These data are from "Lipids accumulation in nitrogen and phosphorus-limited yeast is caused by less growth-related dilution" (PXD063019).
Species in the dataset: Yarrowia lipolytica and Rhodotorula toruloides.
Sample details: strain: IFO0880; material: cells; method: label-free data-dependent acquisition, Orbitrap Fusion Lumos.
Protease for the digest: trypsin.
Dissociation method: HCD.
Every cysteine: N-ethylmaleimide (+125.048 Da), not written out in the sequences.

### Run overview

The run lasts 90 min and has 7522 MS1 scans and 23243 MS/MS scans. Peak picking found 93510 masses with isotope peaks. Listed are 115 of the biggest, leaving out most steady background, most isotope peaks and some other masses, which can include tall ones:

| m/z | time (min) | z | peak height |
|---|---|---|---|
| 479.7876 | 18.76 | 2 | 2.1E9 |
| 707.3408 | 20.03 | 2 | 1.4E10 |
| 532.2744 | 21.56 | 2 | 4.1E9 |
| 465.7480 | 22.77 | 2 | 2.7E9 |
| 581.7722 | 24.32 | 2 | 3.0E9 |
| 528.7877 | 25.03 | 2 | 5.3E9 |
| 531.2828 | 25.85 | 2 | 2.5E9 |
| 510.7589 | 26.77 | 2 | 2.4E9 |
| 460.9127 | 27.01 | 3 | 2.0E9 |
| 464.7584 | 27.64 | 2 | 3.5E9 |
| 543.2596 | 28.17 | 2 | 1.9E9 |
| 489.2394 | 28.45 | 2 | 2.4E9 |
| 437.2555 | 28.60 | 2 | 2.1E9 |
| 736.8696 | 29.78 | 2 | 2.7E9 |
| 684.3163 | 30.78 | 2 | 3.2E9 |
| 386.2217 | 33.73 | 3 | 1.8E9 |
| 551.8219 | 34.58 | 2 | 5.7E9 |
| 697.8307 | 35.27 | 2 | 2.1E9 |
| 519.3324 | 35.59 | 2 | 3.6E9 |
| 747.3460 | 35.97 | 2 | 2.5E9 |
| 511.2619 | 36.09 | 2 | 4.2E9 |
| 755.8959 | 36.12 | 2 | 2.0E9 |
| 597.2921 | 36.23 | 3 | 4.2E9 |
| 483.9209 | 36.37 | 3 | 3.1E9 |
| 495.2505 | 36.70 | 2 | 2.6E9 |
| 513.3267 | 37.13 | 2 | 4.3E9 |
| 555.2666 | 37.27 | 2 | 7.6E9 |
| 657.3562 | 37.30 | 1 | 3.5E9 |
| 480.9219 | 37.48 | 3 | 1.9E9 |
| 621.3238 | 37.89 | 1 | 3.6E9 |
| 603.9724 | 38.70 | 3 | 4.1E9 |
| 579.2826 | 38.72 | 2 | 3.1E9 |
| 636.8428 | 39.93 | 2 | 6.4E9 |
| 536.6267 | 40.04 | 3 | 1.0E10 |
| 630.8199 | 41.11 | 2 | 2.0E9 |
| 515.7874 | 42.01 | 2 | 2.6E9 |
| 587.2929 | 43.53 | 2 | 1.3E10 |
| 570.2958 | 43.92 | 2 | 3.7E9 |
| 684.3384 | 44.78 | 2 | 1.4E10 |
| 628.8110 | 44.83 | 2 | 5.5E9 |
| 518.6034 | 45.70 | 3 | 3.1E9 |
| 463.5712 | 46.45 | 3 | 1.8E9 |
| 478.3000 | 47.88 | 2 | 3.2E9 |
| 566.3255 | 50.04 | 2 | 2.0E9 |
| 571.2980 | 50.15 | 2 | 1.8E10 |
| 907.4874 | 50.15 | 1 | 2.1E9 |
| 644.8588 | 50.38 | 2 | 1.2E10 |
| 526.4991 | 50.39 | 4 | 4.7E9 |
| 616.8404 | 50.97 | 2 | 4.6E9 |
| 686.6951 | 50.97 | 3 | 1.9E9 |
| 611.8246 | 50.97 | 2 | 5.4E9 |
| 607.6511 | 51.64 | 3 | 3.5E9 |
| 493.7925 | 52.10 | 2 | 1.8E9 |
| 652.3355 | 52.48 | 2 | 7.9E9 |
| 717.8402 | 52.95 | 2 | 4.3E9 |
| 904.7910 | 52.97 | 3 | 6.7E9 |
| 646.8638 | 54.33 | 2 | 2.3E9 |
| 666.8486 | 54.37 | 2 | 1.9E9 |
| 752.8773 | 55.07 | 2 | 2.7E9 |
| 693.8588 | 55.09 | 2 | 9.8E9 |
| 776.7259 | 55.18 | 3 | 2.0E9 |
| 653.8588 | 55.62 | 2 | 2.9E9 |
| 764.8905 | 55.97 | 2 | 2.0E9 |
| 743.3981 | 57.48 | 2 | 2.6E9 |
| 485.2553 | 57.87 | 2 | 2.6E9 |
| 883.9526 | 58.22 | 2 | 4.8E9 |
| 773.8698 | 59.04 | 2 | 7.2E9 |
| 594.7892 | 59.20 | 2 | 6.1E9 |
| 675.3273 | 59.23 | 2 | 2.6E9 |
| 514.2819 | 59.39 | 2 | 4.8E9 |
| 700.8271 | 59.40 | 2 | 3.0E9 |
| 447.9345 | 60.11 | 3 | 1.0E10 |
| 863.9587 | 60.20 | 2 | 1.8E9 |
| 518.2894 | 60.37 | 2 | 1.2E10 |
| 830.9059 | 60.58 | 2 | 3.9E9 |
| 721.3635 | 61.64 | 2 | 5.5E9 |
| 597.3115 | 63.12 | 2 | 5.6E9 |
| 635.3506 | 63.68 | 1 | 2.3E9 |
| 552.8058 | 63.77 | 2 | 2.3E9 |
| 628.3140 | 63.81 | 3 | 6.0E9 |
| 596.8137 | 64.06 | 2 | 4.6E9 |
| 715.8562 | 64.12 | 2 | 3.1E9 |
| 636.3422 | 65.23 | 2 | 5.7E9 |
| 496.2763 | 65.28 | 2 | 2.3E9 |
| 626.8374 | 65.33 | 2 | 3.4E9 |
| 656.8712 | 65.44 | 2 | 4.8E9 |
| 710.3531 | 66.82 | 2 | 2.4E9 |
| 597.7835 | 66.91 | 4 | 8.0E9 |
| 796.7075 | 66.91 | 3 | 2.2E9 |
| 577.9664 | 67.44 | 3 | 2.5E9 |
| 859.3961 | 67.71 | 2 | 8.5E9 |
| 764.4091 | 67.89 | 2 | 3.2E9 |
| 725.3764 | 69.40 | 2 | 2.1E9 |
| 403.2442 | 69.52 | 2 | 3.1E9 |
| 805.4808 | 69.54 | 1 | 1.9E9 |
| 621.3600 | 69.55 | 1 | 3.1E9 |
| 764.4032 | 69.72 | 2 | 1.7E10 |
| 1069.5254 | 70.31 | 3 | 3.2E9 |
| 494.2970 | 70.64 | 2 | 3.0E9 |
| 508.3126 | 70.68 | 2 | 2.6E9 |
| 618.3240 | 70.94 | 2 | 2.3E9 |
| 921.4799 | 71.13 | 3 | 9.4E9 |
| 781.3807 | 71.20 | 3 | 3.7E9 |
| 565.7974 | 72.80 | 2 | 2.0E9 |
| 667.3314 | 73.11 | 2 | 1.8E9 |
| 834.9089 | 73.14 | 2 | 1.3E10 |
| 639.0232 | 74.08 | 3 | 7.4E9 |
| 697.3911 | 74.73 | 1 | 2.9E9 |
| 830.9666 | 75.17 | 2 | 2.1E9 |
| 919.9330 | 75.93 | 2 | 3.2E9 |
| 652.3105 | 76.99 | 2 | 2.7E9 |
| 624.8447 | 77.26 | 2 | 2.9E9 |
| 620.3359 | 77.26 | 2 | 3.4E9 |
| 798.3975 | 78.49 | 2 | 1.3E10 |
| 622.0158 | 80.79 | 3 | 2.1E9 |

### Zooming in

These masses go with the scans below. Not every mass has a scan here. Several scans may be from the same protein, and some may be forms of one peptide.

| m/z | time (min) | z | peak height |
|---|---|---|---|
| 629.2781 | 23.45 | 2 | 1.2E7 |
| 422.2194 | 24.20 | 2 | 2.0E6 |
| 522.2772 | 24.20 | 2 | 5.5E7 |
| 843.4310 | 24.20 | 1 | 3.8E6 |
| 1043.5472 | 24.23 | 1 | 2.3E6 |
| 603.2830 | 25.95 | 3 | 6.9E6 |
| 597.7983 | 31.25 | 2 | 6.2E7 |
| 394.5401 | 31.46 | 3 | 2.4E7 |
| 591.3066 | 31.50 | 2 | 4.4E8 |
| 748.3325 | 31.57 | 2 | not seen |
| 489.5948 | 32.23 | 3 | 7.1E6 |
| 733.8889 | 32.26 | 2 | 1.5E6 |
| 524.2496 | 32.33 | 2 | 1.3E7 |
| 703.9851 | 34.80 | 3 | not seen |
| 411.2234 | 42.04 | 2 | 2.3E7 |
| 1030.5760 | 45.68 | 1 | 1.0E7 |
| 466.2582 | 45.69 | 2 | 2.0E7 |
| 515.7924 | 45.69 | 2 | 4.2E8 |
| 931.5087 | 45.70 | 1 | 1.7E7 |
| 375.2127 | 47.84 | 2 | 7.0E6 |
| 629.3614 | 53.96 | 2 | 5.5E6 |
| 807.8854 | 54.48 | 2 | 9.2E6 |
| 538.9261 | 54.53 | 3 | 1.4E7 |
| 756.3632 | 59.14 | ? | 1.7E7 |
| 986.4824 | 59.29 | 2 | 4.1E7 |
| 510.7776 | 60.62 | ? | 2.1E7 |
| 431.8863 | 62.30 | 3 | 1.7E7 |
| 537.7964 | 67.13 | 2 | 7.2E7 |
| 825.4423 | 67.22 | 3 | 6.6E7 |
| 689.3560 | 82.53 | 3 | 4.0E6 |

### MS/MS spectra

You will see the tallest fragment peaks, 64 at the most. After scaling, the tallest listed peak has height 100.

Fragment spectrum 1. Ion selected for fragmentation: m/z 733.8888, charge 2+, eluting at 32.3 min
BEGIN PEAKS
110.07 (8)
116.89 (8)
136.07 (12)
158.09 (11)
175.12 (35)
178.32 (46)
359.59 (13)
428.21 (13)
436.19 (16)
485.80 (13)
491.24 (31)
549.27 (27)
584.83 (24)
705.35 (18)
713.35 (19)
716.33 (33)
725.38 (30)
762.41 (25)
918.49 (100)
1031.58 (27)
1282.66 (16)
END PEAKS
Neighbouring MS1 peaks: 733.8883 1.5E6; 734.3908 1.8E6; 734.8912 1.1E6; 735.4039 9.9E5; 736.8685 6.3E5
Peptide call: SPNHLGVTVNATTR (prob. 0.90)
Source protein: Proteophosphoglycan ppg4 (FGENESH: predicted gene_15.32, A0A0K3CR01)
Fragment matches: y9 = 918.49, y1 = 175.12, p-NH3 2+ = 725.38, y10 = 1031.58, b5 = 549.27, y7 = 762.41, y11 2+ = 584.83, y12 = 1282.66, b4 = 436.19, y1-NH3 = 158.09, Imm-H = 110.07

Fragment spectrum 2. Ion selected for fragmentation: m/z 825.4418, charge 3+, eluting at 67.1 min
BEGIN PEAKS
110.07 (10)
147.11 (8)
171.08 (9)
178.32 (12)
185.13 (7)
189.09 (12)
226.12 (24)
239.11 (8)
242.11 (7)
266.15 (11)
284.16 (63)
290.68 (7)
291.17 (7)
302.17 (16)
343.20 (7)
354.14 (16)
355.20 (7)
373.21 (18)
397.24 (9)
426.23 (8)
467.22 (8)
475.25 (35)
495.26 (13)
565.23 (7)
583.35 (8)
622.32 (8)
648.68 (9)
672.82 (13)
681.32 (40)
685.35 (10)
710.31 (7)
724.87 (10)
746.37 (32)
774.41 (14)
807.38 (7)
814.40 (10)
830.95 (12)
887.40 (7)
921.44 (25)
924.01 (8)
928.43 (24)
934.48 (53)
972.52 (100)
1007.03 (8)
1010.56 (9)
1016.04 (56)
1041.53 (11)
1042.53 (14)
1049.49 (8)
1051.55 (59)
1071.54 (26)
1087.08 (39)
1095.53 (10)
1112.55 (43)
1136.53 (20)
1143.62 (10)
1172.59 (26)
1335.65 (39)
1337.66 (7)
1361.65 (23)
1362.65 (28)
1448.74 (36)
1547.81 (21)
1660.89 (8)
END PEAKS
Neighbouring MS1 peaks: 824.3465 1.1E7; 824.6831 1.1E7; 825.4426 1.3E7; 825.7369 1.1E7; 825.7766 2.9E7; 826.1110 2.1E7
Peptide call: STLAASPSVIVLYTHPSSSASSIAK (prob. 0.99)
Source protein: Thioredoxin family protein (FGENESH: predicted gene_5.563, A0A0K3CF02)
Fragment matches: y19 2+ = 972.52, b3-H2O = 284.16, y21 2+ = 1051.55, y20 2+ = 1016.04, y10 = 934.48, y13 = 1335.65, y22 2+ = 1087.08, y14 = 1448.74, y12 = 1172.59, y11 = 1071.54, y15 = 1547.81, b4 = 373.21, b3 = 302.17, y15 2+ = 774.41, y16 2+ = 830.95, b2 = 189.09, y23 2+ = 1143.62, y14 2+ = 724.87, Imm-H = 110.07, int. PSVI = 397.24, b2-H2O = 171.08, b5-H2O = 426.23, y16 = 1660.89, y20-H2O 2+ = 1007.03, y18 2+ = 924.01, int. TH = 239.11, y1 = 147.11, b4-H2O = 355.20, int. LA = 185.13, int. LAAS = 343.20

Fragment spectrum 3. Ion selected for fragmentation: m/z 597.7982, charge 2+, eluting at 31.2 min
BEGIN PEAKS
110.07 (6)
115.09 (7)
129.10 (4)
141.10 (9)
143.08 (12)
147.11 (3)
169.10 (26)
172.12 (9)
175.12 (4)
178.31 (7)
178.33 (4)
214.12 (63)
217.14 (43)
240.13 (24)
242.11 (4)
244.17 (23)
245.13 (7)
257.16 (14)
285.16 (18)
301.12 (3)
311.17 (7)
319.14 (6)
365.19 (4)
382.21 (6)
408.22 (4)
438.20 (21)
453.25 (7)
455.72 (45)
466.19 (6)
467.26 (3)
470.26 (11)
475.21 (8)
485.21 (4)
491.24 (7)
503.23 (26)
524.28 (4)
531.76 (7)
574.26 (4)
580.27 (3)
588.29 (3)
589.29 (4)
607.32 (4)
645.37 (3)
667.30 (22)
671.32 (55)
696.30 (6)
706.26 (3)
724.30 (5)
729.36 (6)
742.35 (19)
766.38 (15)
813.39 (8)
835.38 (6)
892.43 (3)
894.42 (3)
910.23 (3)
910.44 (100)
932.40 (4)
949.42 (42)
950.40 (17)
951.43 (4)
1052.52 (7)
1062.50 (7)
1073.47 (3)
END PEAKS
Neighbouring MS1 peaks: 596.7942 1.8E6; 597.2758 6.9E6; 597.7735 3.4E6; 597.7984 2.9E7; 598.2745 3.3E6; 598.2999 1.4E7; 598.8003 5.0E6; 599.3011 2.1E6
Peptide call: AAAAPAAPAPSHY (prob. 0.99)
Source protein: Proteophosphoglycan ppg4 (FGENESH: predicted gene_15.32, A0A0K3CR01)
Fragment matches: y9 = 910.44, b3 = 214.12, y6 = 671.32, y9 2+ = 455.72, y4 = 503.23, int. AP = 169.10, int. AAP = 240.13, y7 = 742.35, b4 = 285.16, a4 = 257.16, b2 = 143.08, int. AP-CO = 141.10, y8 = 813.39, b6 = 453.25, a2 = 115.09, int. AAAP = 311.17, y10 2+ = 491.24, y11 = 1052.52, Imm-H = 110.07, y2 = 319.14, b5 = 382.21, int. PAAPA = 408.22, b7 = 524.28, y4-H2O = 485.21, p-NH3 2+ = 589.29, y5 = 574.26, y9-H2O = 892.43

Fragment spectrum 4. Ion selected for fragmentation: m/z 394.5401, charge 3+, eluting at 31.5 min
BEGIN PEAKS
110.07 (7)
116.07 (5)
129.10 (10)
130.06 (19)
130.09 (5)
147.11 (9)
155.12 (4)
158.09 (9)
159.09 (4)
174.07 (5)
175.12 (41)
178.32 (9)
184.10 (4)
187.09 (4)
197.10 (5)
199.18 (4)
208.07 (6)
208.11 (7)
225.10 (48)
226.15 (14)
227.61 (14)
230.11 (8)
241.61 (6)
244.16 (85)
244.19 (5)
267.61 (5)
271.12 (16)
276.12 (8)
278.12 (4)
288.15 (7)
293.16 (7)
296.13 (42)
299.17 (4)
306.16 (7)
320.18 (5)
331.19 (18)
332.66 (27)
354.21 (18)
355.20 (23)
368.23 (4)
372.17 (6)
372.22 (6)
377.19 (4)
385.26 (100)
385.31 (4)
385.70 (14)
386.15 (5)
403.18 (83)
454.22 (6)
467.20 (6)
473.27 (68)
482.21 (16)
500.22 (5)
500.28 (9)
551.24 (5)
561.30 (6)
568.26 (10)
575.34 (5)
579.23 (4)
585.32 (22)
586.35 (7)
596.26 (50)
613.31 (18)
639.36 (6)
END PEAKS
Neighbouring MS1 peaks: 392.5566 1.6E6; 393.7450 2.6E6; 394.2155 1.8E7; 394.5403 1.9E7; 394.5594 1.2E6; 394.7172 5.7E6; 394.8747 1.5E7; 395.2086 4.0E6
Peptide call: SHAWNITQPK (prob. 0.99)
Source protein: Ubiquitin-conjugating enzyme E2 6 (RHTO0S_01e01618g, A0A061ADB0)
Fragment matches: y2 = 244.16, y4 = 473.27, b5 = 596.26, b2 = 225.10, b3 = 296.13, y3-NH3 = 355.20, y3-H2O = 354.21, b4 = 482.21, y2-H2O = 226.15, a5 = 568.26, y1-H2O = 129.10, y1 = 147.11, y5 = 586.35, Imm-H = 110.07, y3 = 372.22, a4 = 454.22, b4 2+ = 241.61, int. AWN = 372.17, y1-NH3 = 130.09, a2 = 197.10, Imm-W = 159.09, b5-NH3 = 579.23, b3-H2O = 278.12

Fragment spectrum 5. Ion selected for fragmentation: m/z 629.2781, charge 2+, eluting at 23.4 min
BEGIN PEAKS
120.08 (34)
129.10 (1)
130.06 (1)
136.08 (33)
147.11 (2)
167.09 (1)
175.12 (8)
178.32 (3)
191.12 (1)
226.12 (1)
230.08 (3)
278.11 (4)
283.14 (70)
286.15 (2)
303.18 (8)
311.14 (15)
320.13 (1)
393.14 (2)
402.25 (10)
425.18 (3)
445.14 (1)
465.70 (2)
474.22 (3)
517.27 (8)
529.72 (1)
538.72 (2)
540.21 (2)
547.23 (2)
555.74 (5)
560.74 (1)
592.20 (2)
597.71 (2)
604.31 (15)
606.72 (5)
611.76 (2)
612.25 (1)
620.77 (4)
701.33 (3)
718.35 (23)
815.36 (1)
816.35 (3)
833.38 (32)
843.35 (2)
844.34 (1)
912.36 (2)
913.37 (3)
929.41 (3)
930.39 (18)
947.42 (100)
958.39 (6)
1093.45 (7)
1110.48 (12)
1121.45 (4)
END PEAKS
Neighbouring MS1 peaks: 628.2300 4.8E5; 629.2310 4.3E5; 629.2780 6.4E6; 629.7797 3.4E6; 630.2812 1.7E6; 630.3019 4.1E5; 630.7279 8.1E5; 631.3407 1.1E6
Peptide call: FYNDNSDVQR (prob. 0.99)
Source protein: BY PROTMAP: gi|472585001|gb|EMS22576.1| Heterokaryon incompatibility Het-C family protein [Rhodosporidium toruloides NP11] gi|647400862|emb|CDR46688.1| RHTO0S13e00210g1_1 [Rhodosporidium toruloides] (FGENESH: predicted gene_3.270, A0A0K3CAQ1)
Fragment matches: y8 = 947.42, a2 = 283.14, Imm-F = 120.08, Imm-Y = 136.08, y7 = 833.38, y6 = 718.35, y8-NH3 = 930.39, b2 = 311.14, y5 = 604.31, y9 = 1110.48, y3 = 402.25, y1 = 175.12, y2 = 303.18, y4 = 517.27, y9-NH3 = 1093.45, y9 2+ = 555.74, p-NH3 2+ = 620.77, int. YN = 278.11, b3 = 425.18, y8 2+ = 474.22, y8-H2O = 929.41, int. ND = 230.08, y7-NH3 = 816.35, y6-NH3 = 701.33, b4 = 540.21, y2-NH3 = 286.15, int. YND = 393.14, y9-NH3 2+ = 547.23, y8-NH3 2+ = 465.70, y7-H2O = 815.36

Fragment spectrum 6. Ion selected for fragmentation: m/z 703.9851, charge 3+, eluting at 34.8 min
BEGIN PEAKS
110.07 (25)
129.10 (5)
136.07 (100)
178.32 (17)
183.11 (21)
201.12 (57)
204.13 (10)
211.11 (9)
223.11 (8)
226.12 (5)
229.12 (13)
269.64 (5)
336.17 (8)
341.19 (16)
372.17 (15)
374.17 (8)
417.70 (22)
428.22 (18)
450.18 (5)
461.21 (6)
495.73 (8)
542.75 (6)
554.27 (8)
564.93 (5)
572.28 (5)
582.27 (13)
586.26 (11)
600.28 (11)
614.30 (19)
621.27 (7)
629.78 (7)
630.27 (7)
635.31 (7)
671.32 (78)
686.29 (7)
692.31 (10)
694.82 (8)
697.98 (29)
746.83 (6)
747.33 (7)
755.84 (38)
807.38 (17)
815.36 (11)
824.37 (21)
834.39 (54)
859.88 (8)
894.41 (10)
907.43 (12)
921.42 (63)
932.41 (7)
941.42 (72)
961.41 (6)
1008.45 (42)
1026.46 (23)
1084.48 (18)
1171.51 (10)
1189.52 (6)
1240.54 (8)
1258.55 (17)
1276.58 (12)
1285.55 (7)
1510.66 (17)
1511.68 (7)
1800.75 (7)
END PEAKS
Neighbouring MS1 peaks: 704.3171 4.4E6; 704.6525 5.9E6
Peptide call: EVYAHPQSNYSYGWSHGK (prob. 0.99)
Source protein: Protein kinase domain-containing protein (AAT19DRAFT_15922, A0A2T0A573)
Fragment matches: Imm-Y = 136.07, y6 = 671.32, y16 2+ = 941.42, y8 = 921.42, a2 = 201.12, y7 = 834.39, b9-H2O = 1008.45, y13 2+ = 755.84, p-H2O 3+ = 697.98, Imm-H = 110.07, b9 = 1026.46, y7 2+ = 417.70, y14 2+ = 824.37, y5 = 614.30, y4 = 428.22, y9 = 1084.48, b7-H2O = 807.38, b11-H2O = 1258.55, y13 = 1510.66, y3 = 341.19, int. YAH = 372.17, b2 = 229.12, b5-H2O = 582.27, y14-H2O 2+ = 815.36, b10-H2O 2+ = 586.26, b5 = 600.28, y2 = 204.13, b10-H2O = 1171.51, b8-H2O = 894.41, b2-H2O = 211.11, y6 2+ = 336.17, b3-H2O = 374.17, y15 2+ = 859.88, y13-NH3 2+ = 747.33, b11-NH3 2+ = 630.27, y16-H2O 2+ = 932.41, b11-H2O 2+ = 629.78, y11 = 1285.55, y9 2+ = 542.75, b10 = 1189.52, y13-H2O 2+ = 746.83, y8 2+ = 461.21, a5 = 572.28, y1-H2O = 129.10, int. PQ = 226.12

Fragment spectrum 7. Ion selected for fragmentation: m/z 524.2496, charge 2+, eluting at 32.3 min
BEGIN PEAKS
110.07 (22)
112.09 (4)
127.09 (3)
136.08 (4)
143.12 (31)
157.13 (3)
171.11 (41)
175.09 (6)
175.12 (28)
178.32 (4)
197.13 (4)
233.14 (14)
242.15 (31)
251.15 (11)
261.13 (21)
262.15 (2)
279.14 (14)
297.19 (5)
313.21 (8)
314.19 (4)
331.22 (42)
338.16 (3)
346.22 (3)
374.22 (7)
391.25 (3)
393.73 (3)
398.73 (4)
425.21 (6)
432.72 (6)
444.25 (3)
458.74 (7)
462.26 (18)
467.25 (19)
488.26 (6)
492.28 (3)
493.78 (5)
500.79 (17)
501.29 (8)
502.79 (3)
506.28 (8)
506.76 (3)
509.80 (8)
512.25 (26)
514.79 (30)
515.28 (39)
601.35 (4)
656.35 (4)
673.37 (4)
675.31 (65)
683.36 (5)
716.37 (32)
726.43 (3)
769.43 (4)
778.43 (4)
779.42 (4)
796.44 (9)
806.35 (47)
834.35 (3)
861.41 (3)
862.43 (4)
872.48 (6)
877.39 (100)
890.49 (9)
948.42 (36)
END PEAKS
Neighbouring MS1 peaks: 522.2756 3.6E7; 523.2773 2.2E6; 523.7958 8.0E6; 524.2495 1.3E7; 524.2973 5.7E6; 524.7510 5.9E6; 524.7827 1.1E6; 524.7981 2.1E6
Peptide call: VAAMYSYSR (prob. 0.99)
Source protein: DUF500-domain containing protein (AAT19DRAFT_11708, A0A2S9ZWD1)
Fragment matches: y7 = 877.39, y5 = 675.31, y6 = 806.35, b2 = 171.11, y8 = 948.42, a2 = 143.12, b3 = 242.15, y1 = 175.12, y4 = 512.25, y3 = 425.21, Imm-Y = 136.08, Imm-R-NH3 = 112.09, y5 2+ = 338.16, y2 = 262.15

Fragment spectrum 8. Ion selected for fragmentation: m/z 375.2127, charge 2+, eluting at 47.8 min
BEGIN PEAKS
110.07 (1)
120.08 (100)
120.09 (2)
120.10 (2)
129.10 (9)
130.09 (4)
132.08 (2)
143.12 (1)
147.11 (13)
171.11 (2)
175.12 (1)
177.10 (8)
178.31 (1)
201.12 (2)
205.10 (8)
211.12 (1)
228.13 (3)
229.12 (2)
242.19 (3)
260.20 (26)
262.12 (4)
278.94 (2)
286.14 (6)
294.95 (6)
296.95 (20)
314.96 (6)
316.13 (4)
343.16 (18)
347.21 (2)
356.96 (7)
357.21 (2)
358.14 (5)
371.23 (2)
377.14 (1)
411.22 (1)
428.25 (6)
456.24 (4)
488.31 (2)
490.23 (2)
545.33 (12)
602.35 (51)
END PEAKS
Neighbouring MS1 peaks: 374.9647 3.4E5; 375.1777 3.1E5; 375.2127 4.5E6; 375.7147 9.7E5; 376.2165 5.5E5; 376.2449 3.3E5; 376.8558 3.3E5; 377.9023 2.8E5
Peptide call: FGGLDIK (prob. 0.80)
Source protein: BY PROTMAP: gi|472585001|gb|EMS22576.1| Heterokaryon incompatibility Het-C family protein [Rhodosporidium toruloides NP11] gi|647400862|emb|CDR46688.1| RHTO0S13e00210g1_1 [Rhodosporidium toruloides] (FGENESH: predicted gene_3.270, A0A0K3CAQ1), if the peptide is right
Fragment matches: Imm-F = 120.08, y6 = 602.35, y2 = 260.20, int. GGLD = 343.16, y1 = 147.11, y5 = 545.33, y1-H2O = 129.10, b2 = 205.10, a2 = 177.10, int. GLD = 286.14, b3 = 262.12, y1-NH3 = 130.09, int. GGL = 228.13, y2-H2O = 242.19, int. LD-CO = 201.12, int. LD = 229.12, b5 = 490.23, int. GL = 171.11, y3-H2O = 357.21, y4 = 488.31, int. GL-CO = 143.12

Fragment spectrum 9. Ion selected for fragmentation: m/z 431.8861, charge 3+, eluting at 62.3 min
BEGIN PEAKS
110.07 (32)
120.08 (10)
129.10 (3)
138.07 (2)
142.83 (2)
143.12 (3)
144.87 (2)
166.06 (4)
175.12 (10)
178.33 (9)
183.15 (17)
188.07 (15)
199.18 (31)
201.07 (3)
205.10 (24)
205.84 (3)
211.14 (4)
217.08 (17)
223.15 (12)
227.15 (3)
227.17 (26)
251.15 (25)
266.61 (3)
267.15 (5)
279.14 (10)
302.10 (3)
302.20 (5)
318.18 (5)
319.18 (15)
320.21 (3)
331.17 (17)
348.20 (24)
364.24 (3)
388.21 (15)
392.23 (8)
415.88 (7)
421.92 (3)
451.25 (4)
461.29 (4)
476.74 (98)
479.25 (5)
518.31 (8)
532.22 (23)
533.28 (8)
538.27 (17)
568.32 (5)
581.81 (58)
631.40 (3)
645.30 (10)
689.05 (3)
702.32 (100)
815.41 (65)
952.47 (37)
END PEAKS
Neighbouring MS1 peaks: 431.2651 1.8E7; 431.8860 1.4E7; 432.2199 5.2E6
Peptide call: MPIHLGICER (prob. 0.99)
Source protein: Pheromone-processing carboxypeptidase KEX1 (Rt10032_c19g6174, A0A511KP58)
Fragment matches: y5 = 702.32, y7 2+ = 476.74, y6 = 815.41, y9 2+ = 581.81, y7 = 952.47, Imm-H = 110.07, int. IH = 251.15, int. PIH = 348.20, y3 = 532.22, int. PI-CO = 183.15, y9 3+ = 388.21, int. IH-CO = 223.15, y4 = 645.30, y1 = 175.12, int. PIHLG = 518.31, y8 2+ = 533.28, b4 = 479.25, int. PI = 211.14, int. PIHL = 461.29, a4 = 451.25, y3 2+ = 266.61

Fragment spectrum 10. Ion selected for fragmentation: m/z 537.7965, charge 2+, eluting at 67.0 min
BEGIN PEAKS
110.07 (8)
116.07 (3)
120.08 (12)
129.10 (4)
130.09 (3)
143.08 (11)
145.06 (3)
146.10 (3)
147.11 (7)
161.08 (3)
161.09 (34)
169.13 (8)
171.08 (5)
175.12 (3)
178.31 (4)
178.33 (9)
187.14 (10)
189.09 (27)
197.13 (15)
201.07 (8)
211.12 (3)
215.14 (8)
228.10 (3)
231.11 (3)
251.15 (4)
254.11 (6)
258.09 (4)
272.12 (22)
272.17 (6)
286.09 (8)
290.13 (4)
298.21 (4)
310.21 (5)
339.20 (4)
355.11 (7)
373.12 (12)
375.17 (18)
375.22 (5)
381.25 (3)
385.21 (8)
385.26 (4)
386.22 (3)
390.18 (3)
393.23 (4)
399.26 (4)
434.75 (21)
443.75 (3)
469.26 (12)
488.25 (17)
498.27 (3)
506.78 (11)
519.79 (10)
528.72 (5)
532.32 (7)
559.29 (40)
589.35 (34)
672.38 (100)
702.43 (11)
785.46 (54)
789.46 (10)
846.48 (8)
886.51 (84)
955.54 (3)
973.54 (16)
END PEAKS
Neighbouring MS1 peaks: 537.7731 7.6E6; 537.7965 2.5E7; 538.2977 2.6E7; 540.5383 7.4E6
Peptide call: TSTILALCK (prob. 0.99)
Source protein: Replication factor C subunit 2 (RHTO0S_07e07888g, A0A061B0S6)
Fragment matches: y5 = 672.38, y7 = 886.51, y6 = 785.46, y4 = 559.29, a2 = 161.09, b2 = 189.09, b3-H2O = 272.12, y7-H2O 2+ = 434.75, y2 = 375.17, y3 = 488.25, y8 = 973.54, int. TI-H2O = 197.13, int. TI-CO = 187.14, int. TI = 215.14, b4-H2O = 385.21, y1 = 147.11, b2-H2O = 171.08, y6 2+ = 393.23, b3 = 290.13, int. TILA = 399.26, int. ILA = 298.21, y1-H2O = 129.10, y1-NH3 = 130.09, y7 2+ = 443.75
Probably co-isolated: CGSLGFLPR (2+, m/z 537.77): y1 = 175.12, y2 = 272.17, b2 = 286.09, b3 = 373.12, y3 = 385.26, y4 = 532.32, y5 = 589.35, y6 = 702.43, y7 = 789.46, y8 = 846.48

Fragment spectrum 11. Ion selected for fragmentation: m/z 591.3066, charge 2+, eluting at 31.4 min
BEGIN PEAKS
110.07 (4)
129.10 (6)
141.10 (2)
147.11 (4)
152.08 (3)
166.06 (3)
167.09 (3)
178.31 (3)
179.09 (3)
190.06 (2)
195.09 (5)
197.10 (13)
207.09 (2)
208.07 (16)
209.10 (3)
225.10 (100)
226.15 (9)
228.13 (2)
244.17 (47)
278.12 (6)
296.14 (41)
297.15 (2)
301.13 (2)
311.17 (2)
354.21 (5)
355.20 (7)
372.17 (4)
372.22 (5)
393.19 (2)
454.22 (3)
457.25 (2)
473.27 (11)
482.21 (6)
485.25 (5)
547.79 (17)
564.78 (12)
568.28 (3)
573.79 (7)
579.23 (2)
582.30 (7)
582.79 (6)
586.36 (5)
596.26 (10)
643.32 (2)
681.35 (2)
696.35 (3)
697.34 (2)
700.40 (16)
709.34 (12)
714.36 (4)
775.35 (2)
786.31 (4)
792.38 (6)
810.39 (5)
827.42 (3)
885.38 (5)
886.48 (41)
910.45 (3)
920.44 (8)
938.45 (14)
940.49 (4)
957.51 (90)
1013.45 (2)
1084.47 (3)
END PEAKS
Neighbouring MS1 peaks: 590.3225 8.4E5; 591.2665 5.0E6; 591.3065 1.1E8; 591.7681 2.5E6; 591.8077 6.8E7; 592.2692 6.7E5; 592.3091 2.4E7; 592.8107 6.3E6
Same neutral mass as scan 4, in a different charge state and at about the same time. Recurring here: scan 4's b3, b4, b5, y1, y2, y3, y4 and y5.
Peptide call: SHAWNITQPK (prob. 0.99)
Source protein: Ubiquitin-conjugating enzyme E2 6 (RHTO0S_01e01618g, A0A061ADB0)
Fragment matches: b2 = 225.10, y8 = 957.51, y2 = 244.17, y7 = 886.48, b3 = 296.14, y9 2+ = 547.79, y6 = 700.40, b8 = 938.45, a2 = 197.10, b6 = 709.34, y4 = 473.27, b5 = 596.26, y2-H2O = 226.15, b8-H2O = 920.44, y3-NH3 = 355.20, p-H2O 2+ = 582.30, b3-H2O = 278.12, b7-H2O = 792.38, y1-H2O = 129.10, b4 = 482.21, p-NH3 2+ = 582.79, int. AWNI = 485.25, b7 = 810.39, y5 = 586.36, y3 = 372.22, y3-H2O = 354.21, int. AWN = 372.17, y1 = 147.11, Imm-H = 110.07, y8-NH3 = 940.49, int. HA = 209.10, a4 = 454.22, a8 = 910.45, b2-H2O = 207.09, b5-NH3 = 579.23, int. WN = 301.13, int. NI = 228.13

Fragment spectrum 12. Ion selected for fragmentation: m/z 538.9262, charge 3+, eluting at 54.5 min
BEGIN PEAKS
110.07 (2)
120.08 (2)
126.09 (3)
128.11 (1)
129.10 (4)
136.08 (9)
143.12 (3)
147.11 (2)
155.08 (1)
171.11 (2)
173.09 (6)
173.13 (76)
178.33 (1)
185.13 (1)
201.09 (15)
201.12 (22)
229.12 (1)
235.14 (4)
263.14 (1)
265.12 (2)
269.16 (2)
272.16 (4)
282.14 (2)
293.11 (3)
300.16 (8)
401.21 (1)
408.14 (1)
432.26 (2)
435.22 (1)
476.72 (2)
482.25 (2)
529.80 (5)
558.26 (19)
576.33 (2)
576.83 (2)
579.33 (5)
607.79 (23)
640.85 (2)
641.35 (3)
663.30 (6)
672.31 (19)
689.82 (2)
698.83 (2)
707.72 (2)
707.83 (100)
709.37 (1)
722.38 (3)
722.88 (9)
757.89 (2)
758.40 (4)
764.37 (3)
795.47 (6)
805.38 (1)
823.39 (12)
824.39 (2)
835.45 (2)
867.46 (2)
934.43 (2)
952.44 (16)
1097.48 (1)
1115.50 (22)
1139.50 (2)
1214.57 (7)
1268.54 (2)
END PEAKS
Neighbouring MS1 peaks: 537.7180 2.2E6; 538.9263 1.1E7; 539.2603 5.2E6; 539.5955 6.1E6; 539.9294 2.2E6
Peptide call: SLAEVYEDEFREK (prob. 0.99)
Source protein: a variant or close relative of Pheromone-processing carboxypeptidase KEX1 (Rt10032_c19g6174, A0A511KP58)
Fragment matches: y11 2+ = 707.83, a2 = 173.13, y9 2+ = 607.79, y8 = 1115.50, b2 = 201.12, y8 2+ = 558.26, y10 2+ = 672.31, y7 = 952.44, int. AE = 201.09, y6 = 823.39, Imm-Y = 136.08, int. AEV = 300.16, y9 = 1214.57, y10-H2O 2+ = 663.30, int. AE-CO = 173.09, y4 = 579.33, b3 = 272.16, y1-H2O = 129.10, int. VY-CO = 235.14, y12 2+ = 764.37, int. YE = 293.11, int. YE-CO = 265.12, int. AEV-H2O = 282.14, y1 = 147.11, y7-H2O = 934.43, Imm-F = 120.08, y3 = 432.26, y7 2+ = 476.72, y11-H2O 2+ = 698.83, b4 = 401.21, int. VY = 263.14, int. EV = 229.12, int. LA = 185.13, y6-H2O = 805.38, int. YED = 408.14

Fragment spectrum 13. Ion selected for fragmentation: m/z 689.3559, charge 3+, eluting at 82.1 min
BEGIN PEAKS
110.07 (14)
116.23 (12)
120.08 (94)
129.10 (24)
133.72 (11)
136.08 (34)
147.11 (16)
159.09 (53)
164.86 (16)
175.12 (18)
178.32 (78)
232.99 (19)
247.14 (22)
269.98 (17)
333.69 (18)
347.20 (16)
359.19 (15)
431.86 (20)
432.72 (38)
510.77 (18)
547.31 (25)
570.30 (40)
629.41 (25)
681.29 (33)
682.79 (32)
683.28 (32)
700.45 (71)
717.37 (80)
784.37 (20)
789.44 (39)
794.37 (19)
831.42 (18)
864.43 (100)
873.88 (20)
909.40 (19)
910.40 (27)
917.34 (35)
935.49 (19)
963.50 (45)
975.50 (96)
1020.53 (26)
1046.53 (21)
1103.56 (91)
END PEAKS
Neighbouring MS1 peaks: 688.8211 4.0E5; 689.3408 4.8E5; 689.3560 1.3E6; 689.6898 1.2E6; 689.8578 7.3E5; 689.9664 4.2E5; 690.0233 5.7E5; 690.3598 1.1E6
Peptide call: REGQVFFVGAGEEISIEAK (prob. 0.99)
Source protein: Mannose-6-phosphate isomerase (FGENESH: predicted gene_1.213, A0A0K3C6T1)
Fragment matches: b7 = 864.43, y9 = 975.50, Imm-F = 120.08, y11 = 1103.56, b6 = 717.37, b8 = 963.50, b5 = 570.30, y7 = 789.44, b7 2+ = 432.72, b9 = 1020.53, y5 = 547.31, y1-H2O = 129.10, int. VF = 247.14, y10 = 1046.53, b9 2+ = 510.77, y1 = 147.11, b6 2+ = 359.19

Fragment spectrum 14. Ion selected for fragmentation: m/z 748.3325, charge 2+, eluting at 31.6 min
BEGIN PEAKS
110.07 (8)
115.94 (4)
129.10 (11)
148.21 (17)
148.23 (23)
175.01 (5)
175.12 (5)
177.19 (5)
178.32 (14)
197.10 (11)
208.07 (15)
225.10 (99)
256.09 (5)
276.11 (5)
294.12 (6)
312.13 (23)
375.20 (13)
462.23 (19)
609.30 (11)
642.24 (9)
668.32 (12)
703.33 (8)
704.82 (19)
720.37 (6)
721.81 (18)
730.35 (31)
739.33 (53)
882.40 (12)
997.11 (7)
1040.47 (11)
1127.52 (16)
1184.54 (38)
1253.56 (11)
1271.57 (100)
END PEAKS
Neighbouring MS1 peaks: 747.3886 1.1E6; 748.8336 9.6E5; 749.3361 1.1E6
Peptide call: SHSGSGTSWFSGGNK (prob. 0.99)
Source protein: DUF500-domain containing protein (AAT19DRAFT_11708, A0A2S9ZWD1)
Fragment matches: y13 = 1271.57, b2 = 225.10, p-H2O 2+ = 739.33, y12 = 1184.54, b3 = 312.13, y5 = 462.23, y14 2+ = 704.82, y11 = 1127.52, y4 = 375.20, y8 = 882.40, y10 = 1040.47, y6 = 609.30, y1-H2O = 129.10, y13-H2O = 1253.56, a2 = 197.10, Imm-H = 110.07, b3-H2O = 294.12

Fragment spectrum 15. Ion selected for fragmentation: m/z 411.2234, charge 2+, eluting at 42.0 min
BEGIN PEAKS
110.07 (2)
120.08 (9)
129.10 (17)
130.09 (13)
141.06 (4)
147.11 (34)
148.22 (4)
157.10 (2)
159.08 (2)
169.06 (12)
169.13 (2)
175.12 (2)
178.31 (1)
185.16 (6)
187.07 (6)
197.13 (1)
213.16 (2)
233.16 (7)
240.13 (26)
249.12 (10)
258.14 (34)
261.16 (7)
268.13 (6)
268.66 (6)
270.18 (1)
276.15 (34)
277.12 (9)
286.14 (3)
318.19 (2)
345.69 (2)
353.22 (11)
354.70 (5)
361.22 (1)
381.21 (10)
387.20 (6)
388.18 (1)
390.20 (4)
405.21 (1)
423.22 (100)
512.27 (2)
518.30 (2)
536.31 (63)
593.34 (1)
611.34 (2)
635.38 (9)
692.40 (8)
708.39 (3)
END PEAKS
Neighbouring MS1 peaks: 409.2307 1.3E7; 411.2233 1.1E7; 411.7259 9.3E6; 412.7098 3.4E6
Peptide call: EGVLFEK (prob. 0.99)
Source protein: U6 snRNA-associated Sm-like protein LSm1 (LSM1, A0A2T0AH12)
Fragment matches: y3 = 423.22, y4 = 536.31, y1 = 147.11, y2 = 276.15, a3 = 258.14, y1-H2O = 129.10, y1-NH3 = 130.09, b2-H2O = 169.06, b4-H2O = 381.21, int. FE-CO = 249.12, y5 = 635.38, Imm-F = 120.08, int. FE = 277.12, y6 = 692.40, int. LF-CO = 233.16, int. LF = 261.16, b2 = 187.07, int. VL-CO = 185.16, y4 2+ = 268.66, b3-H2O = 268.13, int. LFE = 390.20, b3 = 286.14, y4-H2O = 518.30, int. GV = 157.10, int. VL = 213.16, y5 2+ = 318.19, a2 = 159.08, y3-H2O = 405.21, int. GVL = 270.18

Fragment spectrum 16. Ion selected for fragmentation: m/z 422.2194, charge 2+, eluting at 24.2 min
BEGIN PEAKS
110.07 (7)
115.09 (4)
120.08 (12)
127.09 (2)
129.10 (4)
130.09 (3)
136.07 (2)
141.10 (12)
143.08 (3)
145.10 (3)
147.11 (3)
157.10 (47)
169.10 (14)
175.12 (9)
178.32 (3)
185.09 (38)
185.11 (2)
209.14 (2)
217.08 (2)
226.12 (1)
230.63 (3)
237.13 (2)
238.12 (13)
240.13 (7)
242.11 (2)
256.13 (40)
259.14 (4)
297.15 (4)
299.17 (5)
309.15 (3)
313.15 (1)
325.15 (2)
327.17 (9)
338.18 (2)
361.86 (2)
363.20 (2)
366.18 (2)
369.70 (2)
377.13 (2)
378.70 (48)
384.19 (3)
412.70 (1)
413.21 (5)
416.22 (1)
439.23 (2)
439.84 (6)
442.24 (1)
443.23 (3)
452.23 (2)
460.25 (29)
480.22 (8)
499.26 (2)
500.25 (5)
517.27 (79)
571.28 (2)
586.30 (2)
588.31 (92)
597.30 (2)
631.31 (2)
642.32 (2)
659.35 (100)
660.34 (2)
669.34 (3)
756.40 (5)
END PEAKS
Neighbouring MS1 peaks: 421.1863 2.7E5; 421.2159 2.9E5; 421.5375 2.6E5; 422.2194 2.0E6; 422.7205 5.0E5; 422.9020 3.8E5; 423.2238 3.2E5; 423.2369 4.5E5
Peptide call: SPAAGPSTR (prob. 0.99)
Source protein: a variant or close relative of Pheromone-processing carboxypeptidase KEX1 (Rt10032_c19g6174, A0A511KP58)
Fragment matches: y7 = 659.35, y6 = 588.31, y5 = 517.27, y8 2+ = 378.70, a2 = 157.10, b3 = 256.13, b2 = 185.09, y4 = 460.25, int. PA = 169.10, b3-H2O = 238.12, int. PA-CO = 141.10, y1 = 175.12, b4 = 327.17, int. PAA = 240.13, a4 = 299.17, p-H2O 2+ = 413.21, y5-NH3 = 500.25, y8 = 756.40, y5 2+ = 259.14, int. AA-CO = 115.09, int. PAAG = 297.15, y4 2+ = 230.63, b5 = 384.19, int. AA = 143.08, y4-NH3 = 443.23, b4-H2O = 309.15, b5-H2O = 366.18, y8-H2O 2+ = 369.70, y3 = 363.20, y5-H2O = 499.26, y6-NH3 = 571.28, y7-NH3 = 642.32, int. GPS = 242.11, int. AGP = 226.12, int. AGPS = 313.15, y4-H2O = 442.24

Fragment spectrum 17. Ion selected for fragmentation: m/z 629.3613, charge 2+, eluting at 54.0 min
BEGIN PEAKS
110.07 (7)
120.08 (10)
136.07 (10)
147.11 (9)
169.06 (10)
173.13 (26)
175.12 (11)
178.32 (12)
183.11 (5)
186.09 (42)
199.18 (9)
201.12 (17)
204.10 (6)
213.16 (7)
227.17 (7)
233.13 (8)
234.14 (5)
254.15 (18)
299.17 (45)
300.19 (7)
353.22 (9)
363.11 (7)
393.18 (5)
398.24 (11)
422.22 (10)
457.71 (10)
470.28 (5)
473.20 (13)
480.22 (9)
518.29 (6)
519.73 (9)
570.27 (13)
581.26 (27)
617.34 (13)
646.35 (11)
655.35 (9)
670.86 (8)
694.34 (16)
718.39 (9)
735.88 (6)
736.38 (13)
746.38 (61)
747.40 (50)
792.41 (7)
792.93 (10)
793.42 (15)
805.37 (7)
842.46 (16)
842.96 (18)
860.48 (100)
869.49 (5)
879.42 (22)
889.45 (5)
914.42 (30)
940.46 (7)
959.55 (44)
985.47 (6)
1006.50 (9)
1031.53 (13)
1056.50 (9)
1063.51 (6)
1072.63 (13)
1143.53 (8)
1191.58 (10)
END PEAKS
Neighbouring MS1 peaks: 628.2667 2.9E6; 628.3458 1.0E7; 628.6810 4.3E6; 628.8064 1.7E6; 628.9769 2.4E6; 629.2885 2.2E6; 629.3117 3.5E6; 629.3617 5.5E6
Peptide call: ANLVLTQTIER (prob. 0.99)
Source protein: U6 snRNA-associated Sm-like protein LSm1 (LSM1, A0A2T0AH12)
Fragment matches: y7 = 860.48, y6 = 747.40, b3 = 299.17, y8 = 959.55, b2 = 186.09, y7-H2O = 842.46, y9 = 1072.63, y5 = 646.35, y1 = 175.12, b4 = 398.24, b2-NH3 = 169.06, y4 = 518.29

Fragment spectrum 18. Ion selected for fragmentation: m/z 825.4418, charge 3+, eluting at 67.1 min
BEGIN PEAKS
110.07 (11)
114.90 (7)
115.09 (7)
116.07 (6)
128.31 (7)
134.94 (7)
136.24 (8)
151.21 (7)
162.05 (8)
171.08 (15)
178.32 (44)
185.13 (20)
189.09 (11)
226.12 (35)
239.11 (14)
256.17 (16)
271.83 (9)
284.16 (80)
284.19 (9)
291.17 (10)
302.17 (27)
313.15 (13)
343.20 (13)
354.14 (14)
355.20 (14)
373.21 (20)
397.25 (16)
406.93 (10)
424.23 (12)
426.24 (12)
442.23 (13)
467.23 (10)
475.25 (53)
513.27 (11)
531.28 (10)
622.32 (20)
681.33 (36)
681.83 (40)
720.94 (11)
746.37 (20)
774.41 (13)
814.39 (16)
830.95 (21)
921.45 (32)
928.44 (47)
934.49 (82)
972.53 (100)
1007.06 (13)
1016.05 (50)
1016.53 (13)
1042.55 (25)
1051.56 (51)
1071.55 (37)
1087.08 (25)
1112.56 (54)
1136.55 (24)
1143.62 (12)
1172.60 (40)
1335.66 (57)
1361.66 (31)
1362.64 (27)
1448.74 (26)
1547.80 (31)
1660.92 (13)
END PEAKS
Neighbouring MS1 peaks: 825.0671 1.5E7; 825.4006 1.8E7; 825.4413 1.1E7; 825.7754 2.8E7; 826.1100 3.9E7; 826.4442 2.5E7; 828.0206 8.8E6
Same precursor as scan 2 and at about the same time. Recurring here: scan 2's y15 2+, y16, y16 2+, y19 2+, y20 2+, y21 2+, y22 2+ and y23 2+.
Peptide call: STLAASPSVIVLYTHPSSSASSIAK (prob. 0.99)
Source protein: Thioredoxin family protein (FGENESH: predicted gene_5.563, A0A0K3CF02)
Fragment matches: y19 2+ = 972.53, y10 = 934.49, b3-H2O = 284.16, y13 = 1335.66, y21 2+ = 1051.56, y20 2+ = 1016.05, y12 = 1172.60, y11 = 1071.55, y15 = 1547.80, b3 = 302.17, y14 = 1448.74, y22 2+ = 1087.08, y21-H2O 2+ = 1042.55, y16 2+ = 830.95, b4 = 373.21, int. LA = 185.13, int. LAA = 256.17, int. PSVI = 397.25, b2-H2O = 171.08, int. TH = 239.11, b4-H2O = 355.20, y15 2+ = 774.41, int. LAAS = 343.20, y16 = 1660.92, b5-H2O = 426.24, y23 2+ = 1143.62, b2 = 189.09, Imm-H = 110.07, b6-H2O = 513.27, b6 = 531.28

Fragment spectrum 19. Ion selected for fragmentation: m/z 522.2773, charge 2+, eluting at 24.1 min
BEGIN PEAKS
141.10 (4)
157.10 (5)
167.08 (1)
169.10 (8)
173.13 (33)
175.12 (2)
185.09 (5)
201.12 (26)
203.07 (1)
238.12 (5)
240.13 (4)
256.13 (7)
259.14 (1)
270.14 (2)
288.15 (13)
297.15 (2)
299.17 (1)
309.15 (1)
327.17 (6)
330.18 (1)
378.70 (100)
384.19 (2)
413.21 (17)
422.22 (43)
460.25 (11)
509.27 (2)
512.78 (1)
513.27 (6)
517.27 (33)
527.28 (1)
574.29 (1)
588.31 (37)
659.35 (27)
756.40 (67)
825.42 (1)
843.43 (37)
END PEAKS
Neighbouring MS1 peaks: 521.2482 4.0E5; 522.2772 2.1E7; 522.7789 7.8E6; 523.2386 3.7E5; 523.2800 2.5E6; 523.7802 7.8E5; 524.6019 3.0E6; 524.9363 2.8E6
Compared with scan 16, the neutral mass is about 200.12 Da heavier. The two peak together, so the shorter may have broken off the longer in the ion source. The peaks in common include scan 16's y1, y4, y5, y5 2+, y6, y7, y8 and y8 2+. Moved by the same mass: that scan's b4 to 527.28 (b6 here).
Peptide call: SLSPAAGPSTR (prob. 0.99)
Source protein: a variant or close relative of Pheromone-processing carboxypeptidase KEX1 (Rt10032_c19g6174, A0A511KP58)
Fragment matches: y8 2+ = 378.70, y8 = 756.40, y9 2+ = 422.22, y9 = 843.43, y6 = 588.31, a2 = 173.13, y5 = 517.27, y7 = 659.35, b2 = 201.12, y9-H2O 2+ = 413.21, b3 = 288.15, y4 = 460.25, int. PA = 169.10, int. SPA = 256.13, p-H2O 2+ = 513.27, int. SPAA = 327.17, int. SPA-H2O = 238.12, int. SP = 185.09, int. SP-CO = 157.10, int. PA-CO = 141.10, int. PAA = 240.13, b6-H2O = 509.27, b3-H2O = 270.14, y1 = 175.12, int. PAAG = 297.15, b6 = 527.28, y7 2+ = 330.18, y5 2+ = 259.14, int. SP-H2O = 167.08, y9-H2O = 825.42

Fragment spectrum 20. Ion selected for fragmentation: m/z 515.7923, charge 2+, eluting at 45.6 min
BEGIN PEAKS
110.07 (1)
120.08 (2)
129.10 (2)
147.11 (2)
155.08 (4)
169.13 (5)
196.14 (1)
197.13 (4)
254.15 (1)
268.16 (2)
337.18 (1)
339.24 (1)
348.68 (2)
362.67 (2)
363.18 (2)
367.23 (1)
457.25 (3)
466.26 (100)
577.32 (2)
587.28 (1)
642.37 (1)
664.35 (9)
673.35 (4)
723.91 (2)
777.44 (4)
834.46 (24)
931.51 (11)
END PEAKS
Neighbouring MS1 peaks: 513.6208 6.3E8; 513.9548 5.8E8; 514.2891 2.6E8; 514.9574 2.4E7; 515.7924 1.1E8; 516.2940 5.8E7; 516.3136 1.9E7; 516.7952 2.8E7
Peptide call: VPGLSTLSEK (prob. 0.99)
Source protein: BY PROTMAP: gi|472585001|gb|EMS22576.1| Heterokaryon incompatibility Het-C family protein [Rhodosporidium toruloides NP11] gi|647400862|emb|CDR46688.1| RHTO0S13e00210g1_1 [Rhodosporidium toruloides] (FGENESH: predicted gene_3.270, A0A0K3CAQ1)
Fragment matches: y9 2+ = 466.26, y8 = 834.46, y9 = 931.51, y6 = 664.35, a2 = 169.13, y7 = 777.44, b2 = 197.13, int. PG = 155.08, y9-H2O 2+ = 457.25, y1 = 147.11, y5 = 577.32, y3 = 363.18, int. PGL = 268.16, y1-H2O = 129.10, a4 = 339.24, b3 = 254.15, b4 = 367.23

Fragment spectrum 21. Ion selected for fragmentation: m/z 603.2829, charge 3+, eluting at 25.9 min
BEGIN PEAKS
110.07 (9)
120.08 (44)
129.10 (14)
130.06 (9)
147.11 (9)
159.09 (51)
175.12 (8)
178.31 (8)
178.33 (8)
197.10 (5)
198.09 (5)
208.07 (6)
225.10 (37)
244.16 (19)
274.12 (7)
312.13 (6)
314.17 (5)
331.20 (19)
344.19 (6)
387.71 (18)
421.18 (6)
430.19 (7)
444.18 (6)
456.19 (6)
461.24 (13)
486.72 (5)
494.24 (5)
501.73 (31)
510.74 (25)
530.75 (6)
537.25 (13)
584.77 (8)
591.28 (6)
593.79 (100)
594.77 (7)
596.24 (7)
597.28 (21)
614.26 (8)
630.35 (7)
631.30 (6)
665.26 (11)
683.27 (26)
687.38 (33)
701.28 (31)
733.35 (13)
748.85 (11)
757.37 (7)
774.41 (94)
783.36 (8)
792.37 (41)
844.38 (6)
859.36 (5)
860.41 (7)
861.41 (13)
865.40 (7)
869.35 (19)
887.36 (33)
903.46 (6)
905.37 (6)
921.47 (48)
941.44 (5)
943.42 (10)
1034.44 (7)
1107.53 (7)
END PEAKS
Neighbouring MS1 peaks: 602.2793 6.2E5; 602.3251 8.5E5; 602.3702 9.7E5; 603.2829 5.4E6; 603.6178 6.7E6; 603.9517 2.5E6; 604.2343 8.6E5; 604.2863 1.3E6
Relative to scan 14, this peptide measures about 312.18 Da heavier. Shared peaks include scan 14's b2 and b3. Shifted by that mass: scan 14's y4 to 687.38 (y7 here), y5 to 774.41 (y8 here), y6 to 921.47 (y9 here).
Peptide call: SHSGSGTSWFSGGNKPSK (prob. 0.99)
Source protein: DUF500-domain containing protein (AAT19DRAFT_11708, A0A2S9ZWD1)
Fragment matches: y8 = 774.41, Imm-W = 159.09, y9 = 921.47, Imm-F = 120.08, y16 2+ = 792.37, b2 = 225.10, y7 = 687.38, b9 = 887.36, b8 = 701.28, b8-H2O = 683.27, p-H2O 3+ = 597.28, b9-H2O = 869.35, y3 = 331.20, y8 2+ = 387.71, y1-H2O = 129.10, y9 2+ = 461.24, y15 2+ = 748.85, Imm-H = 110.07, y1 = 147.11, y6 = 630.35, b7-H2O = 596.24, y8-NH3 = 757.37, b5 = 456.19, y9-H2O = 903.46, int. SWF = 421.18, b3 = 312.13, y7 2+ = 344.19, b9 2+ = 444.18, y3-NH3 = 314.17, a2 = 197.10

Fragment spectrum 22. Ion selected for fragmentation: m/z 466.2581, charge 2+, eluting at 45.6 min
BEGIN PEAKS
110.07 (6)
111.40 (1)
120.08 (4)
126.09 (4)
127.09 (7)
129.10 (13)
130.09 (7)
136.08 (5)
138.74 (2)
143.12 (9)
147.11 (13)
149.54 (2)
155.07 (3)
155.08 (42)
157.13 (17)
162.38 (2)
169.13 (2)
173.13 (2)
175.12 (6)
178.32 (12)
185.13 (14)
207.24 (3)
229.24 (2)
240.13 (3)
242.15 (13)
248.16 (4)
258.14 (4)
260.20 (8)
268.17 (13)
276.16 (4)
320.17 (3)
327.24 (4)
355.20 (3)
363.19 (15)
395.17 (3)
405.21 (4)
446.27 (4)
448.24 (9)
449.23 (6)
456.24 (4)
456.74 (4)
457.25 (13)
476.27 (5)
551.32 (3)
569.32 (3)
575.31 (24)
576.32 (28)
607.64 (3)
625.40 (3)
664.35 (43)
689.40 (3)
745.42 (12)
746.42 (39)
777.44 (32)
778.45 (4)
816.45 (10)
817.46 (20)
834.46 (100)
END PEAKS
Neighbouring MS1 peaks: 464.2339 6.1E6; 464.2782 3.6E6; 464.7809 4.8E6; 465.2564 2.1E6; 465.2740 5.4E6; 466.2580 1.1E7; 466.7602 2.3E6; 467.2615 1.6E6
Relative to scan 20, this peptide measures about 99.07 Da lighter. The two peak together, so the shorter may have broken off the longer in the ion source. Shared peaks include that scan's y1, y3, y6, y7 and y8. Moved by the same mass: scan 20's b3 to 155.08 (b2 here), b4 to 268.17 (b3 here).
Peptide call: PGLSTLSEK (prob. 0.99)
Source protein: BY PROTMAP: gi|472585001|gb|EMS22576.1| Heterokaryon incompatibility Het-C family protein [Rhodosporidium toruloides NP11] gi|647400862|emb|CDR46688.1| RHTO0S13e00210g1_1 [Rhodosporidium toruloides] (FGENESH: predicted gene_3.270, A0A0K3CAQ1)
Fragment matches: y8 = 834.46, y6 = 664.35, b2 = 155.08, y7 = 777.44, y3 = 363.19, y1-H2O = 129.10, b3 = 268.17, p-H2O 2+ = 457.25, y1 = 147.11, y8-H2O = 816.45, y1-NH3 = 130.09, a2 = 127.09, y4 = 476.27, b5 = 456.24, y2-H2O = 258.14, b6-H2O = 551.32, b6 = 569.32, b4 = 355.20

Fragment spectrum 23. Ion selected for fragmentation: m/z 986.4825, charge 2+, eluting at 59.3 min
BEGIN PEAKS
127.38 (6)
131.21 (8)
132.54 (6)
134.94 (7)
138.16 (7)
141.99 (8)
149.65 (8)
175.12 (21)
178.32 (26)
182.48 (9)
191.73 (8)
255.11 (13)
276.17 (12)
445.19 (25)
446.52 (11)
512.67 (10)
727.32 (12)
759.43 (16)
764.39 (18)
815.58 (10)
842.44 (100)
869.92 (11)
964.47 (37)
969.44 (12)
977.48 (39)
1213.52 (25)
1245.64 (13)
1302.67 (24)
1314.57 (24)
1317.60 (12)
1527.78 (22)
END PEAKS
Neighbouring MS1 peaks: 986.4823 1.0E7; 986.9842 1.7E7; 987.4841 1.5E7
Peptide call: [Acetyl]-MDRPGAGPPYETPLVSSR (prob. 0.90)
Source protein: Spindle assembly checkpoint component MAD1 (FGENESH: predicted gene_3.412, A0A0K3CC21)
Fragment matches: y16 2+ = 842.44, p-H2O 2+ = 977.48, b11 = 1213.52, b3 = 445.19, y12 = 1302.67, b12 = 1314.57, y15 = 1527.78, y1 = 175.12, y15 2+ = 764.39, y7 = 759.43, y11 = 1245.64, b7 = 727.32

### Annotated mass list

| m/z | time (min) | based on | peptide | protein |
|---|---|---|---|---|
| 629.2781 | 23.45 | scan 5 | FYNDNSDVQR | BY PROTMAP: gi|472585001|gb|EMS22576.1| Heterokaryon incompatibility Het-C family protein [Rhodosporidium toruloides NP11] gi|647400862|emb|CDR46688.1| RHTO0S13e00210g1_1 [Rhodosporidium toruloides] (A0A0K3CAQ1) |
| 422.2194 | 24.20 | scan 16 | SPAAGPSTR | a variant or close relative of Pheromone-processing carboxypeptidase KEX1 (A0A511KP58) |
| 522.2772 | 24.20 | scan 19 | SLSPAAGPSTR | a variant or close relative of Pheromone-processing carboxypeptidase KEX1 (A0A511KP58) |
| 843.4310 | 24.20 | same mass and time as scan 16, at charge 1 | SPAAGPSTR | a variant or close relative of Pheromone-processing carboxypeptidase KEX1 (A0A511KP58) |
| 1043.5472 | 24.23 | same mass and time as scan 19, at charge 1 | SLSPAAGPSTR | a variant or close relative of Pheromone-processing carboxypeptidase KEX1 (A0A511KP58) |
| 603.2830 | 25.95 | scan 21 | SHSGSGTSWFSGGNKPSK | DUF500-domain containing protein (A0A2S9ZWD1) |
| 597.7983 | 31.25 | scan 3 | AAAAPAAPAPSHY | Proteophosphoglycan ppg4 (A0A0K3CR01) |
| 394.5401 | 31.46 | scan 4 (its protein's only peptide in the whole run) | SHAWNITQPK | Ubiquitin-conjugating enzyme E2 6 (A0A061ADB0) (rests on one peptide) |
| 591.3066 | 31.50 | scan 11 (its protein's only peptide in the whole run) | SHAWNITQPK | Ubiquitin-conjugating enzyme E2 6 (A0A061ADB0) (rests on one peptide) |
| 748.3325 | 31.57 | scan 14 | SHSGSGTSWFSGGNK | DUF500-domain containing protein (A0A2S9ZWD1) |
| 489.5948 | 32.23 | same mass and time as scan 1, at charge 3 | SPNHLGVTVNATTR | Proteophosphoglycan ppg4 (A0A0K3CR01) |
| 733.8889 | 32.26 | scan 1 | SPNHLGVTVNATTR | Proteophosphoglycan ppg4 (A0A0K3CR01) |
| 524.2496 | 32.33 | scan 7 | VAAMYSYSR | DUF500-domain containing protein (A0A2S9ZWD1) |
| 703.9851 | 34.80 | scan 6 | EVYAHPQSNYSYGWSHGK | Protein kinase domain-containing protein (A0A2T0A573) |
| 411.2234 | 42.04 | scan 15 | EGVLFEK | LSM1 |
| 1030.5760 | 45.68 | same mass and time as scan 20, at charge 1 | VPGLSTLSEK | BY PROTMAP: gi|472585001|gb|EMS22576.1| Heterokaryon incompatibility Het-C family protein [Rhodosporidium toruloides NP11] gi|647400862|emb|CDR46688.1| RHTO0S13e00210g1_1 [Rhodosporidium toruloides] (A0A0K3CAQ1) |
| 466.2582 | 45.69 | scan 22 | PGLSTLSEK | BY PROTMAP: gi|472585001|gb|EMS22576.1| Heterokaryon incompatibility Het-C family protein [Rhodosporidium toruloides NP11] gi|647400862|emb|CDR46688.1| RHTO0S13e00210g1_1 [Rhodosporidium toruloides] (A0A0K3CAQ1) |
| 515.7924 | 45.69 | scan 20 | VPGLSTLSEK | BY PROTMAP: gi|472585001|gb|EMS22576.1| Heterokaryon incompatibility Het-C family protein [Rhodosporidium toruloides NP11] gi|647400862|emb|CDR46688.1| RHTO0S13e00210g1_1 [Rhodosporidium toruloides] (A0A0K3CAQ1) |
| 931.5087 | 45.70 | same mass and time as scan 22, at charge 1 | PGLSTLSEK | BY PROTMAP: gi|472585001|gb|EMS22576.1| Heterokaryon incompatibility Het-C family protein [Rhodosporidium toruloides NP11] gi|647400862|emb|CDR46688.1| RHTO0S13e00210g1_1 [Rhodosporidium toruloides] (A0A0K3CAQ1) |
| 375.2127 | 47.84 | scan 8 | FGGLDIK (uncertain) | BY PROTMAP: gi|472585001|gb|EMS22576.1| Heterokaryon incompatibility Het-C family protein [Rhodosporidium toruloides NP11] gi|647400862|emb|CDR46688.1| RHTO0S13e00210g1_1 [Rhodosporidium toruloides] (A0A0K3CAQ1), if the peptide is right |
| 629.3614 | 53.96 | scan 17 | ANLVLTQTIER | LSM1 |
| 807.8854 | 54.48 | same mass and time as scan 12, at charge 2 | SLAEVYEDEFREK | a variant or close relative of Pheromone-processing carboxypeptidase KEX1 (A0A511KP58) |
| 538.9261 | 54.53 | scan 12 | SLAEVYEDEFREK | a variant or close relative of Pheromone-processing carboxypeptidase KEX1 (A0A511KP58) |
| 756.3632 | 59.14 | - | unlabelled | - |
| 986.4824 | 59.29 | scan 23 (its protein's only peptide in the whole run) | [Acetyl]-MDRPGAGPPYETPLVSSR | Spindle assembly checkpoint component MAD1 (A0A0K3CC21) (rests on one peptide) |
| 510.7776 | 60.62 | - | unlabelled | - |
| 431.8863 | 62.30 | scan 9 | MPIHLGICER | Pheromone-processing carboxypeptidase KEX1 (A0A511KP58) |
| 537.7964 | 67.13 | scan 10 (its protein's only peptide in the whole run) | TSTILALCK | Replication factor C subunit 2 (A0A061B0S6) (rests on one peptide) |
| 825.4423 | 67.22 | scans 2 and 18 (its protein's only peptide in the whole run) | STLAASPSVIVLYTHPSSSASSIAK | Thioredoxin family protein (A0A0K3CF02) (rests on one peptide) |
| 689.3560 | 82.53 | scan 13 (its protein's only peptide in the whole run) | REGQVFFVGAGEEISIEAK | Mannose-6-phosphate isomerase (A0A0K3C6T1) (rests on one peptide) |

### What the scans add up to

- Scans 1 and 3: 2 peptides of Proteophosphoglycan ppg4 (FGENESH: predicted gene_15.32, A0A0K3CR01). These scans cover residues 56-68 and 75-88 of its 184 residues.
- Scans 5, 20 and 22: 3 peptides of BY PROTMAP: gi|472585001|gb|EMS22576.1| Heterokaryon incompatibility Het-C family protein [Rhodosporidium toruloides NP11] gi|647400862|emb|CDR46688.1| RHTO0S13e00210g1_1 [Rhodosporidium toruloides] (FGENESH: predicted gene_3.270, A0A0K3CAQ1). These scans cover residues 400-409 and 522-531 of its 796 residues. Scan 8 may belong here too.
- Scans 7, 14 and 21: 3 peptides of DUF500-domain containing protein (AAT19DRAFT_11708, A0A2S9ZWD1). These scans cover residues 148-156 and 433-450 of its 742 residues.
- Scans 9, 12, 16 and 19: 4 peptides of Pheromone-processing carboxypeptidase KEX1 (Rt10032_c19g6174, A0A511KP58) or of its close relatives.
- Scans 15 and 17: 2 peptides of U6 snRNA-associated Sm-like protein LSm1 (LSM1, A0A2T0AH12). These scans cover residues 44-54 and 123-129 of its 142 residues.